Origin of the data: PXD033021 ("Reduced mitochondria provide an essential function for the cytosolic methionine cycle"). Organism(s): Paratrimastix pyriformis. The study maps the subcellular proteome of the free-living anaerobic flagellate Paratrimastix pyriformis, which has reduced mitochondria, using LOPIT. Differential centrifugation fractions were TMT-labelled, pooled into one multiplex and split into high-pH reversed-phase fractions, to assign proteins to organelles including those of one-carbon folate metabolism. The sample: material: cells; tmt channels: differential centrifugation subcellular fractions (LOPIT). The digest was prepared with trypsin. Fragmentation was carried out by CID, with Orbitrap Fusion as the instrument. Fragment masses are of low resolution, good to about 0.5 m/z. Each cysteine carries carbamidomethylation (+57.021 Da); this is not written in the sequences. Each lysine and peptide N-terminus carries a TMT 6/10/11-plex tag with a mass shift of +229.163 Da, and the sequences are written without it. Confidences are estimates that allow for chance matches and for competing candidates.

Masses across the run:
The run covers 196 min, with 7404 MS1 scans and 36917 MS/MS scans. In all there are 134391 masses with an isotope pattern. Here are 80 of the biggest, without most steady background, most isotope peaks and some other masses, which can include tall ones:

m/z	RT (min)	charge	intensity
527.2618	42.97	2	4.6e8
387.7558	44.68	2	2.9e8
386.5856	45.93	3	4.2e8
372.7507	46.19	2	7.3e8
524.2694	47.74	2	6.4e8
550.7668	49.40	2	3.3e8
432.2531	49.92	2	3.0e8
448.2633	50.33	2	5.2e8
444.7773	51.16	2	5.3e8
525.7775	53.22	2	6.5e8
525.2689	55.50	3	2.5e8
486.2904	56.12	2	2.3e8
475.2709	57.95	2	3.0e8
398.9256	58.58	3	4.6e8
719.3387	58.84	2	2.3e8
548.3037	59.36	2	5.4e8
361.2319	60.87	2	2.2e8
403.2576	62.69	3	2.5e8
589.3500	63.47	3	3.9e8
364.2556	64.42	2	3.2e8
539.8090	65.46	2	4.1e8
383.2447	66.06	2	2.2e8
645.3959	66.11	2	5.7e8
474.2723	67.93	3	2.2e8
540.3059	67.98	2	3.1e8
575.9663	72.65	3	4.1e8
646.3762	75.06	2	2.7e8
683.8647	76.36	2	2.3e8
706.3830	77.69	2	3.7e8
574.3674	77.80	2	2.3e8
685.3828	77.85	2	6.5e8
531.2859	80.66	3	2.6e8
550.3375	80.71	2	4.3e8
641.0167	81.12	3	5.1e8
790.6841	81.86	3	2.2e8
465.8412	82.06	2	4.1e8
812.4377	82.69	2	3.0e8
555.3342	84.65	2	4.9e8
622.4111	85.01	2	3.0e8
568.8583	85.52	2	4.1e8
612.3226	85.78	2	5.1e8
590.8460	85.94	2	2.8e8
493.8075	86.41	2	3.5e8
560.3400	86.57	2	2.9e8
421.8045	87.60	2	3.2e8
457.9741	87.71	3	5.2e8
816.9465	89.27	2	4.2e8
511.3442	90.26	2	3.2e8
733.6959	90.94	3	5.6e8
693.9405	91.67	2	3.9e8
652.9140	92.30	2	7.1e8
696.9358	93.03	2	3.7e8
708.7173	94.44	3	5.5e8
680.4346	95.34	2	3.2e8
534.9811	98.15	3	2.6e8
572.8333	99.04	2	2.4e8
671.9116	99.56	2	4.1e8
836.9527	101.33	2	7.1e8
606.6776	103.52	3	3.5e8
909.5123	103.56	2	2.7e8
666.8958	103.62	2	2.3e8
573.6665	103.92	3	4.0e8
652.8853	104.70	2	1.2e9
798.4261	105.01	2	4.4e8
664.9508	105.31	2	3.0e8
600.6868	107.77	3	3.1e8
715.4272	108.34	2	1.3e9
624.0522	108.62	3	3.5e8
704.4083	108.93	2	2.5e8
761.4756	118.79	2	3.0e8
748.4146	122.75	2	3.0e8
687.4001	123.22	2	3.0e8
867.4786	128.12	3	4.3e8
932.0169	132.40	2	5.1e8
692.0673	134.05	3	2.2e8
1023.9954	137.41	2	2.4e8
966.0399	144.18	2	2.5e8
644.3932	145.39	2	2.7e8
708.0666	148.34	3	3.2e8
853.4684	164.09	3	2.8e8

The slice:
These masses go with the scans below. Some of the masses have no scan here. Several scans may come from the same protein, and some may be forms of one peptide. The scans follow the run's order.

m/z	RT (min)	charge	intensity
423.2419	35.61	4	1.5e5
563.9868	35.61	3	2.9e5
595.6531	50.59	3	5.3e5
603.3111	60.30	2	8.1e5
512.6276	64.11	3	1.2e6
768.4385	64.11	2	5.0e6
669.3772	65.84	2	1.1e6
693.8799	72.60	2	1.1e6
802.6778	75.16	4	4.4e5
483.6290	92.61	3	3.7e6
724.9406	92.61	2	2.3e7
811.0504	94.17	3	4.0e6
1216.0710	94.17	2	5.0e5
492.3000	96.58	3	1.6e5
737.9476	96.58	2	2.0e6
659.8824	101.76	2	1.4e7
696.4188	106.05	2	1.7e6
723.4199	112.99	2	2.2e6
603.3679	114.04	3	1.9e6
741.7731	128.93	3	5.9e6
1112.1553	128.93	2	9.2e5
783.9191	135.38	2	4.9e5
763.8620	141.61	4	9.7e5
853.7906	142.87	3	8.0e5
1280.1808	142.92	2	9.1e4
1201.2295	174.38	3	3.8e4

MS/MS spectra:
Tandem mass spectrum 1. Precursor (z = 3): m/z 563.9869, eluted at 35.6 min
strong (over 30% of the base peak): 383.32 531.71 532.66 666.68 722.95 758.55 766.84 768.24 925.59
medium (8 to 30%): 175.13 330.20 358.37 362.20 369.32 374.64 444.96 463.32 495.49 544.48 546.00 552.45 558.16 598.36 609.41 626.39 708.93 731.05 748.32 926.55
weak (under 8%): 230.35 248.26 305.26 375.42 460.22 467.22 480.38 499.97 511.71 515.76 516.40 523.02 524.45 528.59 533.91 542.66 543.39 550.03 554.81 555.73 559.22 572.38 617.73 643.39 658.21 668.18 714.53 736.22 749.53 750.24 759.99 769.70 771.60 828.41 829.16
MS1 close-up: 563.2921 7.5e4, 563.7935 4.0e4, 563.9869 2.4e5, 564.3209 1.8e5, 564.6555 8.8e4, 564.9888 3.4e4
Fragment assignments:
b12^2	666.68
b14^2	758.55
b5^2	383.32
b13^2	722.95
y10	925.59
p-18^3	558.16
y10^2	463.32
b1	358.37
b12^3 or y14^3	444.96
y10 isotope	926.55
b4 or b11^2	609.41
b3	552.45
y13^2	598.36
b2	495.49
y1	175.13
y6-17	626.39
b2^2	248.26
y7	714.53
y6	643.39
y5	572.38
y8	771.60
b4^2	305.26
Sequence: QHGGRPGGAAVNLAR (99%)

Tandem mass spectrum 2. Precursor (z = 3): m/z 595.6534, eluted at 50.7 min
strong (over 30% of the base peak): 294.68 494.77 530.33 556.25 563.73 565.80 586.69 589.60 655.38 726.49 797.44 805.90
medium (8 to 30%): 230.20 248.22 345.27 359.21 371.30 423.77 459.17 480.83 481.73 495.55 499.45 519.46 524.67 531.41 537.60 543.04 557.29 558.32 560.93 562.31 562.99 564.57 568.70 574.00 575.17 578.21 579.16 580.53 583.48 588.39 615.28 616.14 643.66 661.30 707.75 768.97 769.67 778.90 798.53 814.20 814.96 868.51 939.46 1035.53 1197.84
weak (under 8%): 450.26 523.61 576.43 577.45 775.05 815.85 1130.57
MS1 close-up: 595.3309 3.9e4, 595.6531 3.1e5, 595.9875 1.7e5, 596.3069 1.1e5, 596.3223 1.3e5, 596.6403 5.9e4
Fragment assignments:
b9^2	565.80
b8^2	530.33
b7^2	494.77
y5	556.25
p-18^3	589.60
b3^2	294.68
b14^2	805.90
y7	726.49
y6	655.38
y8	797.44
b5^2	423.77
b6^2	459.17
b10^2	615.28
b12^2	707.75
y5 isotope	557.29
y8 isotope	798.53
y4	499.45
b4^2	359.21
y9	868.51
y10	939.46
b3	588.39
y3	371.30
b9	1130.57
b6-18^2	450.26
Sequence: RSDEEAAAAVGQPVR (99%)

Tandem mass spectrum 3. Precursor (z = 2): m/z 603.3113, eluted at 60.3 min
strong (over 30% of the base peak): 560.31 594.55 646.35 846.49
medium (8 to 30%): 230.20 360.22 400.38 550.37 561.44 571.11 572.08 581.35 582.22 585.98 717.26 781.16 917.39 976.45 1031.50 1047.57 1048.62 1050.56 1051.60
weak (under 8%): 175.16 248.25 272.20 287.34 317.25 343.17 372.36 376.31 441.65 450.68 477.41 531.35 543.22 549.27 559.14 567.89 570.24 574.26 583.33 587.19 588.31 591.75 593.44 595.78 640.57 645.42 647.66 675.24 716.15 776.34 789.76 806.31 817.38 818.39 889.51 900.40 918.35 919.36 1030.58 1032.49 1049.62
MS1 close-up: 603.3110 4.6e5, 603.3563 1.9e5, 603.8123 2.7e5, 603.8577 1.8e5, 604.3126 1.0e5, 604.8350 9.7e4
Fragment assignments:
b4	646.35
y5	560.31
p-18^2	594.55
b6	846.49
y3	360.22
b8	1031.50
b5	717.26
b2	400.38
y5 isotope	561.44
b7	917.39
y7	806.31
y6	675.24
b3	531.35
a2	372.36
y5-17	543.22
b1	287.34
a7	889.51
y3-17	343.17
y1	175.16
b7 isotope	918.35
b8 isotope	1032.49
Sequence: GLMDAEANR (99%)

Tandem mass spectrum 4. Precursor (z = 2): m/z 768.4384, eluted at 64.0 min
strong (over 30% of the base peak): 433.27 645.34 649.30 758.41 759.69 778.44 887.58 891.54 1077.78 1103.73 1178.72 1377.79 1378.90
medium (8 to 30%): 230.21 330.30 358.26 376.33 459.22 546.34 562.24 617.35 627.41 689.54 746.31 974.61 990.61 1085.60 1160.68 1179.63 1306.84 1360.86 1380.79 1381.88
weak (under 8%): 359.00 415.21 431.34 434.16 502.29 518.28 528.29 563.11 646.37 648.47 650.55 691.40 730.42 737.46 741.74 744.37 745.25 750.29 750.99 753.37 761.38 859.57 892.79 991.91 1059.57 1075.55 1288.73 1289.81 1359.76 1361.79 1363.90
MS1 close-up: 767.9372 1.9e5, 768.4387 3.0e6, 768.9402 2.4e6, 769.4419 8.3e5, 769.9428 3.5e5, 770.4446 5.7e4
Fragment assignments:
p-18^2	759.69
y6	891.54
y4	649.30
y9	1178.72
y2	433.27
b4	645.34
b6	887.58
y8	1077.78
b8	1103.73
b5	758.41
y5	778.44
b3	546.34
b1	358.26
y7	990.61
b4-18	627.41
b2	459.22
a1	330.30
y3	562.24
b7	974.61
a4	617.35
b9	1160.68
b8-18	1085.60
y9 isotope	1179.63
y1	376.33
b3-18	528.29
y2-18	415.21
a8	1075.55
a2	431.34
a3	518.28
y2 isotope	434.16
b4 isotope	646.37
a5	730.42
y5-17	761.38
y8-18	1059.57
a6	859.57
y3 isotope	563.11
Sequence: QTSVIESEGK (99%)

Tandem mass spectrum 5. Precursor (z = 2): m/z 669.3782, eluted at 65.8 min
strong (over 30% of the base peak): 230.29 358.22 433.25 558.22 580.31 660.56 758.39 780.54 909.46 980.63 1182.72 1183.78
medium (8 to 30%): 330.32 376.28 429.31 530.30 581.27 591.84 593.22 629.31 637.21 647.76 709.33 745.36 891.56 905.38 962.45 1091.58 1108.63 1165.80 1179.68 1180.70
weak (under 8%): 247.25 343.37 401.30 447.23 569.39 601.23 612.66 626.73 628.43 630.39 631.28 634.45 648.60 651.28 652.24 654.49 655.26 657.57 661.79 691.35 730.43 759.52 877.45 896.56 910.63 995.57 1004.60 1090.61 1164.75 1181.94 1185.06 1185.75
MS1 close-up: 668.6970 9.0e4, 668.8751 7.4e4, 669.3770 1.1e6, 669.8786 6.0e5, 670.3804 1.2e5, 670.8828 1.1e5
Fragment assignments:
y7	980.63
p-18^2	660.56
y5	780.54
y3	580.31
b3	558.22
b5	758.39
b1	358.22
y6	909.46
y2	433.25
b2	429.31
y4	709.33
b4	629.31
b6	905.38
a1	330.32
y1	376.28
b7	962.45
a3	530.30
y3 isotope	581.27
a2	401.30
a5	730.43
y4-18	691.35
b5 isotope	759.52
y6 isotope	910.63
a6	877.45
b4 isotope	630.39
Sequence: QAEAEFGK (99%)

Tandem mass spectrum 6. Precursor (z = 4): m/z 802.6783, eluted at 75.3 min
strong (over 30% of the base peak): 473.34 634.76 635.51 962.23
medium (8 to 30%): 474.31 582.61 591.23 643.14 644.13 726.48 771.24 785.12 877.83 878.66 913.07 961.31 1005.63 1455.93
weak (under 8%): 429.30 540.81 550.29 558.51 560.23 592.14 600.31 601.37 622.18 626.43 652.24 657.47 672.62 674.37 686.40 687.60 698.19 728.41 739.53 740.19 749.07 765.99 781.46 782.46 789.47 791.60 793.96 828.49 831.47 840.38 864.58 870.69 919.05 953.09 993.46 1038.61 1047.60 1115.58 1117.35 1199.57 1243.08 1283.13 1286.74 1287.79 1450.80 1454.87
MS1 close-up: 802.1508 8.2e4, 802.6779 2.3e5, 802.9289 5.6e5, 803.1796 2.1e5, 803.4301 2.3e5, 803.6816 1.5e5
Fragment assignments:
y2	473.34
b11^2	644.13
y18^2	961.31
y2 isotope	474.31
y16^2	877.83
y17^2	913.07
b6-18	781.46
b11	1286.74
b11 isotope	1287.79
y9	1115.58
y3	601.37
b13	1454.87
b2	429.30
b10	1199.57
Sequence: AQPATTPTTTSPAPQPSASAPASTSAQPK (90%)

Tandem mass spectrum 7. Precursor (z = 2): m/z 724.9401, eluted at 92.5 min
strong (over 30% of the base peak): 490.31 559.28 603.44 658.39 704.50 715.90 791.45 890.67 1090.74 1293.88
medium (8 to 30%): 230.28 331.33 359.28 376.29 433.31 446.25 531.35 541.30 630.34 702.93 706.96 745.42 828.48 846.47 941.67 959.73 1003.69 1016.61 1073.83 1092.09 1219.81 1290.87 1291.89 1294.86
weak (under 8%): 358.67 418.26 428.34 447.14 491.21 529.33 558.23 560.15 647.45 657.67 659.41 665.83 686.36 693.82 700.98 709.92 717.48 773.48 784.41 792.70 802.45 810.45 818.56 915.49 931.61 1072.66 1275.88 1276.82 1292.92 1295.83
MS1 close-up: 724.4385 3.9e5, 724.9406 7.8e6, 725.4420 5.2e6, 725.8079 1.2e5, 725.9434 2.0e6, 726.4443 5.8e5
Fragment assignments:
y6	791.45
y3	490.31
b4	658.39
b3	559.28
y7	890.67
p-18^2	715.90
y9	1090.74
y4	603.44
y5	704.50
b2	446.25
b6-18	828.48
b7-18	941.67
b6	846.47
b1 or y1-17	359.28
b5	745.42
y2	433.31
a3	531.35
b8	1016.61
y8	1003.69
y1	376.29
b3-18	541.30
a1	331.33
a4	630.34
y3 isotope	491.21
b4 isotope	659.41
a2	418.26
b3 isotope	560.15
y6-18	773.48
a7	931.61
a5	717.48
y5-18	686.36
a6	818.56
y9-18	1072.66
b2-18	428.34
b2 isotope	447.14
Sequence: ESLVSTIGGK (99%)

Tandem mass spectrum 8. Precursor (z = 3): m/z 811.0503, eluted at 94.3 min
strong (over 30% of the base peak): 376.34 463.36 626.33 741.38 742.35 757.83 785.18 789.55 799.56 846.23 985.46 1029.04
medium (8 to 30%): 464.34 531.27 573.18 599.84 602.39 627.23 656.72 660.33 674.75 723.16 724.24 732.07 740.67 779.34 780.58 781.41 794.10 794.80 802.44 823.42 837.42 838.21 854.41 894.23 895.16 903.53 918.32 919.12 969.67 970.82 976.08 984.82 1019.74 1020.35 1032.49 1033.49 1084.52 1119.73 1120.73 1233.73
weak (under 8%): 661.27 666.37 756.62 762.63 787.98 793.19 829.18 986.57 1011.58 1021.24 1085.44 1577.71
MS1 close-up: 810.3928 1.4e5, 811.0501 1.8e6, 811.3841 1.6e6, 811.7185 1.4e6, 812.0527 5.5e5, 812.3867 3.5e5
Fragment assignments:
y4	741.38
b12^2	789.55
y2	463.36
b13^2	846.23
y4 isotope	742.35
y11^2	757.83
y3	626.33
y1	376.34
b14^2	903.53
b4	660.33
b10^2	674.75
b6	918.32
b7	1032.49
b11^2	732.07
y3 isotope	627.23
y2 isotope	464.34
b7 isotope	1033.49
y5	854.41
b15-18^2	976.08
b15^2	984.82
y7	1084.52
y8^2	599.84
b3	531.27
y9^2	656.72
y7 isotope	1085.44
b12	1577.71
b4 isotope	661.27
Sequence: GLMEEENSNNDDIDYSK (99%)

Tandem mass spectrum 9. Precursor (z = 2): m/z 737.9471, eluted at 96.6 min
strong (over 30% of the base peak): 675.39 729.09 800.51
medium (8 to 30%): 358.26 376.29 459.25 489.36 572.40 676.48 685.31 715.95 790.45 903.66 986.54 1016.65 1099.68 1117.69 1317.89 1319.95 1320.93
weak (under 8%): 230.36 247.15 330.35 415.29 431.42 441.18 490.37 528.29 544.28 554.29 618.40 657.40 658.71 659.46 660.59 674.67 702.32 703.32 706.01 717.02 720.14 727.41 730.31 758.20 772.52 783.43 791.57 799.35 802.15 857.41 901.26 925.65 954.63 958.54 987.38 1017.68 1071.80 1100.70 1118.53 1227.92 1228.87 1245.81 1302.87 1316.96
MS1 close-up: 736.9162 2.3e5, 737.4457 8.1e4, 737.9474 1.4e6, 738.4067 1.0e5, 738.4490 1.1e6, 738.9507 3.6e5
Fragment assignments:
b5	800.51
y4	675.39
p-18^2	729.09
y8	1117.69
y5	790.45
b4	685.31
y6	903.66
y2	489.36
b7	986.54
b3	572.40
y1	376.29
b1	358.26
y7	1016.65
b8	1099.68
b2	459.25
y4 isotope	676.48
a1	330.35
b3-18	554.29
a3	544.28
a7	958.54
y4-18	657.40
y8 isotope	1118.53
b6	857.41
b5-17	783.43
a2	431.42
b7 isotope	987.38
y5 isotope	791.57
b2-18	441.18
y7 isotope	1017.68
y3	618.40
y2 isotope	490.37
Sequence: QTLLDGEIK (99%)

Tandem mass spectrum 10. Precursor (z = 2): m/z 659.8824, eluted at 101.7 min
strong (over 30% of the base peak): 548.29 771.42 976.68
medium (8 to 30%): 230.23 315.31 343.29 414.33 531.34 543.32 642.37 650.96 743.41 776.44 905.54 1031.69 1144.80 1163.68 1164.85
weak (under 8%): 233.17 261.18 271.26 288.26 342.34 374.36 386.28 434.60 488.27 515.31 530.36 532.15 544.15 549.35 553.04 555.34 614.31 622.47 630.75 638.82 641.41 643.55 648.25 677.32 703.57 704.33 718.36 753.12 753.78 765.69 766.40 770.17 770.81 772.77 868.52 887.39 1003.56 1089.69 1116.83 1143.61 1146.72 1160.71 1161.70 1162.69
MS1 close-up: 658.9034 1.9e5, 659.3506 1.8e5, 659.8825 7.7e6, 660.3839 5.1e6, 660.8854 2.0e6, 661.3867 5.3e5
Fragment assignments:
b5	771.42
y4	548.29
y8	976.68
b3	543.32
y6	776.44
b4	642.37
b1	343.29
b7	1031.69
b8	1144.80
y7	905.54
y4-17	531.34
a1	315.31
b2	414.33
a5	743.41
p-18^2	650.96
y4 isotope	549.35
y5	677.32
a3	515.31
y2-17	271.26
b3 isotope	544.15
b4 isotope	643.55
y4-17 isotope	532.15
Sequence: IAEVEPYLR (99%)

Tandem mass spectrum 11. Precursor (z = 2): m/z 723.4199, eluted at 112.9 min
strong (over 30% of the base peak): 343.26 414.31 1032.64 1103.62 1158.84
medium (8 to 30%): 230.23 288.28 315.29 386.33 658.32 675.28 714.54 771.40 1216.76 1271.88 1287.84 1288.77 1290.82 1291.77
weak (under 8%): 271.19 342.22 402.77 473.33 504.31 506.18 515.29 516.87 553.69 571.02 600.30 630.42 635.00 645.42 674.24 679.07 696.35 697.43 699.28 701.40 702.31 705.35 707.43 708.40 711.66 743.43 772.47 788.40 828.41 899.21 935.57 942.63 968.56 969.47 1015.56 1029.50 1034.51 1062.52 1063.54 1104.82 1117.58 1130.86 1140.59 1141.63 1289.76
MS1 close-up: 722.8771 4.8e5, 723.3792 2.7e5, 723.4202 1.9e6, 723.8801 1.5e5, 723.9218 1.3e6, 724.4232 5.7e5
Fragment assignments:
y9	1032.64
b2	414.31
y10	1103.62
b9	1158.84
b1	343.26
p-18^2	714.54
y2	288.28
b5 or y7-17	771.40
a1	315.29
b4 or y6-17	658.32
y6	675.28
b10	1271.88
a2	386.33
y10 isotope	1104.82
y7	788.40
b7	942.63
y8	935.57
b6	828.41
b8	1029.50
b9-18	1140.59
a4	630.42
y5-18	600.30
y4	504.31
Sequence: LAPFLGNSEIR (99%)

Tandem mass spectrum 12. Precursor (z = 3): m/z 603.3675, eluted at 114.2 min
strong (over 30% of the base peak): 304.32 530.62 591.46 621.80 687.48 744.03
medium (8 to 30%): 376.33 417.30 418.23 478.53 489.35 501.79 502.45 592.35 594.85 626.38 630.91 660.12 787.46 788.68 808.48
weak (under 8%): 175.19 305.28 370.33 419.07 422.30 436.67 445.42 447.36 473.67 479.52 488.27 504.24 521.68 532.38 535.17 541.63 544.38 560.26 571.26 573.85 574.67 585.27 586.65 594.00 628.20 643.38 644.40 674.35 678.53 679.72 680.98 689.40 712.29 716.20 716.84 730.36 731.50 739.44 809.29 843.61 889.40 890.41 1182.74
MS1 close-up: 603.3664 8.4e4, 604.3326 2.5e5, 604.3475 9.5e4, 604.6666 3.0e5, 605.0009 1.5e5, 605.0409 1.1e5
Fragment assignments:
b8^2	591.46
y1	376.33
y2	489.35
b9^2	660.12
y3	626.38
b5^2	422.30
b4	730.36
b5	843.61
b8	1182.74
y4^2	370.33
b4-18	712.29
y4	739.44
Sequence: ECPNLLLLHLK (90%)

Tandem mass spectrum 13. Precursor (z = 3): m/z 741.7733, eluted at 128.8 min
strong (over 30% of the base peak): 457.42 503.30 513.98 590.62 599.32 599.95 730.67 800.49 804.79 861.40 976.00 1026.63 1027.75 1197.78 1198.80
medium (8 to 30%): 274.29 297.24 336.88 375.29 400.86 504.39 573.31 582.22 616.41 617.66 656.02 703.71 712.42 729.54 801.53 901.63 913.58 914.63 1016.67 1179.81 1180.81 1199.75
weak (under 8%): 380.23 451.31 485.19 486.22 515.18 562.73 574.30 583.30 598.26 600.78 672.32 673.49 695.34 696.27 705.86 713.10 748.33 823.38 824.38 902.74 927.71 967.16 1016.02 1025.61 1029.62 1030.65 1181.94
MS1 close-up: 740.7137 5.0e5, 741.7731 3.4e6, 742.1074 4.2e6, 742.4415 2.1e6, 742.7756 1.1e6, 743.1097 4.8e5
Fragment assignments:
b6^2	457.42
b7	1026.63
b7^2	513.98
b7 isotope	1027.75
y11^2	599.32
b13^2	804.79
y11	1197.78
b16^2	976.00
b14^2	861.40
y4	503.30
y7 or b5	800.49
b11^2 or y13^2	712.42
b6	913.58
y7^2 or b5^2	400.86
y6	729.54
y5	616.41
b11-18^2 or y13-18^2	703.71
b3	573.31
y3	375.29
b6 isotope	914.63
b4^2	336.88
y2	274.29
y4 isotope	504.39
y8	901.63
y12^2	656.02
b4	672.32
y9	1029.62
b3 isotope	574.30
y8 isotope	902.74
y8^2	451.31
y9 isotope	1030.65
b4 isotope	673.49
Sequence: NTQVQLLPAQTALLQTVR (99%)

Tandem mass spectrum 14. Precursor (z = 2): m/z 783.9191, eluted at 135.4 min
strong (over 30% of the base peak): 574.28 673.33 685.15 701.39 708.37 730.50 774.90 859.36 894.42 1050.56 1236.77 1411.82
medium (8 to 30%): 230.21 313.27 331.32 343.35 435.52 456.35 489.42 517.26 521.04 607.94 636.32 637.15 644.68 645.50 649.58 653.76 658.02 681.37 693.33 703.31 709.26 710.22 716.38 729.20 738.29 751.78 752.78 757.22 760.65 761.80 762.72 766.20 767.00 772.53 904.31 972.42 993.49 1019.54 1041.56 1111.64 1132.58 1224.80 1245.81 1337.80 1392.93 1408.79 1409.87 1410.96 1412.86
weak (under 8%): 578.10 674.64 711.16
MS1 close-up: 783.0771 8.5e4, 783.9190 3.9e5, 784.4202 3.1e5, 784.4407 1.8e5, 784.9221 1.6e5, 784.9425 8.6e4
Fragment assignments: none
Sequence: no confident match

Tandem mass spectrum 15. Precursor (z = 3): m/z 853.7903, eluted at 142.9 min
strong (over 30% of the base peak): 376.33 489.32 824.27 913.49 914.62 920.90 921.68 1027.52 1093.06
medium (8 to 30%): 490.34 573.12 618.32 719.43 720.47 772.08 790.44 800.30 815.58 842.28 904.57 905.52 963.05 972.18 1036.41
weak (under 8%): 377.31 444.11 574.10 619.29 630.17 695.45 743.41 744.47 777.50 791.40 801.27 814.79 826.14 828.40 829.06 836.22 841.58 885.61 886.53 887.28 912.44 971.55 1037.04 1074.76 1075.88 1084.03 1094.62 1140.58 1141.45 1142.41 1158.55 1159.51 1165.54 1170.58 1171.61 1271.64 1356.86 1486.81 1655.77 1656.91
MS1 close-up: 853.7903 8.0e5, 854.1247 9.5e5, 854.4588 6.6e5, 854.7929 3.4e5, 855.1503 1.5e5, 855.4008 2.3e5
Fragment assignments:
b7	913.49
y12^2	824.27
b7 isotope	914.62
y1	376.33
y2	489.32
b15^2	920.90
y4	719.43
y3	618.32
b12^2	772.08
y6	904.57
y2 isotope	490.34
y4 isotope	720.47
y5	790.44
y6 isotope	905.52
b17^2	1036.41
b6	800.30
b11^2	743.41
y1 isotope	377.31
y3 isotope	619.29
b13^2	828.40
b16^2	971.55
y5 isotope	791.40
b9	1170.58
b6 isotope	801.27
b9 isotope	1171.61
b13	1655.77
b13 isotope	1656.91
y10^2	695.45
Sequence: GLGVDEIPCWEGLNATEIK (99%)

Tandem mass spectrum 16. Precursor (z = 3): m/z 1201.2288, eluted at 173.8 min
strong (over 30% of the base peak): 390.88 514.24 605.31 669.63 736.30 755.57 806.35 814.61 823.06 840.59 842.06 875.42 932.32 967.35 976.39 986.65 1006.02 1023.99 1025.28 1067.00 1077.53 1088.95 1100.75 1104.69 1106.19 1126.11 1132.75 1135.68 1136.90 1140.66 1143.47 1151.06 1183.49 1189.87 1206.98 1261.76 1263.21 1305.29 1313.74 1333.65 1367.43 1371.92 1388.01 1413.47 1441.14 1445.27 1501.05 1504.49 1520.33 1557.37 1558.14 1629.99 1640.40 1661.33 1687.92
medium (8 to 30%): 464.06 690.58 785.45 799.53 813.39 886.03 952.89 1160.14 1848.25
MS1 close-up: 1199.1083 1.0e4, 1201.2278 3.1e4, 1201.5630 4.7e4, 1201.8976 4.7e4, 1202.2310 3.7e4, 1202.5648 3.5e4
Fragment assignments:
b12	1501.05
b21^2	1263.21
b27^2	1557.37
b22^2	1313.74
y30^2 or b13	1629.99
y10	1077.53
y7	806.35
y9	976.39
b20^2	1206.98
b3	514.24
b16^2	967.35
b6-18	799.53
Sequence: NVAATMDVDQLIEDTSSM[+15.9949]NMLTGLMDAEANR (45%); NVAATMDVDQLIEDTSSMNM[+15.9949]LTGLMDAEANR (40%)

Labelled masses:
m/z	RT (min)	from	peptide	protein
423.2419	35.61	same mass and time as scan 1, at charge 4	QHGGRPGGAAVNLAR	ubiquitinyl hydrolase 1 (A0ABQ8UD28)
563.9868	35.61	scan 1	QHGGRPGGAAVNLAR	ubiquitinyl hydrolase 1 (A0ABQ8UD28)
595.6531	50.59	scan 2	RSDEEAAAAVGQPVR	ubiquitinyl hydrolase 1 (A0ABQ8UD28)
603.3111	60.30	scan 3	GLMDAEANR	SPFH/Band 7/PHB domain protein (A0ABQ8UFV8)
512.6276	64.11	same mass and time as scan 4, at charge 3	QTSVIESEGK	SPFH/Band 7/PHB domain protein (A0ABQ8UFV8)
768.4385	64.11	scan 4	QTSVIESEGK	SPFH/Band 7/PHB domain protein (A0ABQ8UFV8)
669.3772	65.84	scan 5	QAEAEFGK	BAR domain (A0ABQ8UKC2)
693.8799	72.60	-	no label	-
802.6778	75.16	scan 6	AQPATTPTTTSPAPQPSASAPASTSAQPK	ubiquitinyl hydrolase 1 (A0ABQ8UD28)
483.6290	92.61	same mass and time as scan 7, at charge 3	ESLVSTIGGK	BAR domain (A0ABQ8UKC2)
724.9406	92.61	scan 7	ESLVSTIGGK	BAR domain (A0ABQ8UKC2)
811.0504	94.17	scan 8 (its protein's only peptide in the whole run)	GLMEEENSNNDDIDYSK	Protein YIPF (A0ABQ8UHK8) (rests on one peptide)
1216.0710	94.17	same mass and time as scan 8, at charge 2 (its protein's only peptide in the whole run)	GLMEEENSNNDDIDYSK	Protein YIPF (A0ABQ8UHK8) (rests on one peptide)
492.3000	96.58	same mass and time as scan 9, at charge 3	QTLLDGEIK	BAR domain (A0ABQ8UKC2)
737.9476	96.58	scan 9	QTLLDGEIK	BAR domain (A0ABQ8UKC2)
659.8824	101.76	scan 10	IAEVEPYLR	BAR domain (A0ABQ8UKC2)
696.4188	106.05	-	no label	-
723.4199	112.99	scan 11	LAPFLGNSEIR	ubiquitinyl hydrolase 1 (A0ABQ8UD28)
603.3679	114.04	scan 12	ECPNLLLLHLK	ubiquitinyl hydrolase 1 (A0ABQ8UD28)
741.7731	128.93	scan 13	NTQVQLLPAQTALLQTVR	SPFH/Band 7/PHB domain protein (A0ABQ8UFV8)
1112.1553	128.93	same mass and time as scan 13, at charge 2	NTQVQLLPAQTALLQTVR	SPFH/Band 7/PHB domain protein (A0ABQ8UFV8)
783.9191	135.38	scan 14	no label	-
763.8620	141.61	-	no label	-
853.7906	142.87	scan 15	GLGVDEIPCWEGLNATEIK	ubiquitinyl hydrolase 1 (A0ABQ8UD28)
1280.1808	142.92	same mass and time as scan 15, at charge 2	GLGVDEIPCWEGLNATEIK	ubiquitinyl hydrolase 1 (A0ABQ8UD28)
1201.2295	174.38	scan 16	NVAATMDVDQLIEDTSSM[+15.9949]NMLTGLMDAEANR (site uncertain)	SPFH/Band 7/PHB domain protein (A0ABQ8UFV8)

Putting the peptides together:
- Scans 1, 2, 6, 11, 12 and 15: 6 peptides of ubiquitinyl hydrolase 1 (PAPYR_9203, A0ABQ8UD28). These scans cover residues 65-75, 279-289, 301-315, 960-988 and 1072-1105 of its 1225 residues.
- Scans 3, 4, 13 and 16: 4 peptides of SPFH/Band 7/PHB domain protein (PAPYR_7212, A0ABQ8UFV8). These scans cover residues 177-207, 252-261 and 334-351 of its 393 residues.
- Scans 5, 7, 9 and 10: 4 peptides of BAR domain (PAPYR_4423, A0ABQ8UKC2). These scans cover residues 111-120, 126-134, 173-180 and 229-237 of its 265 residues.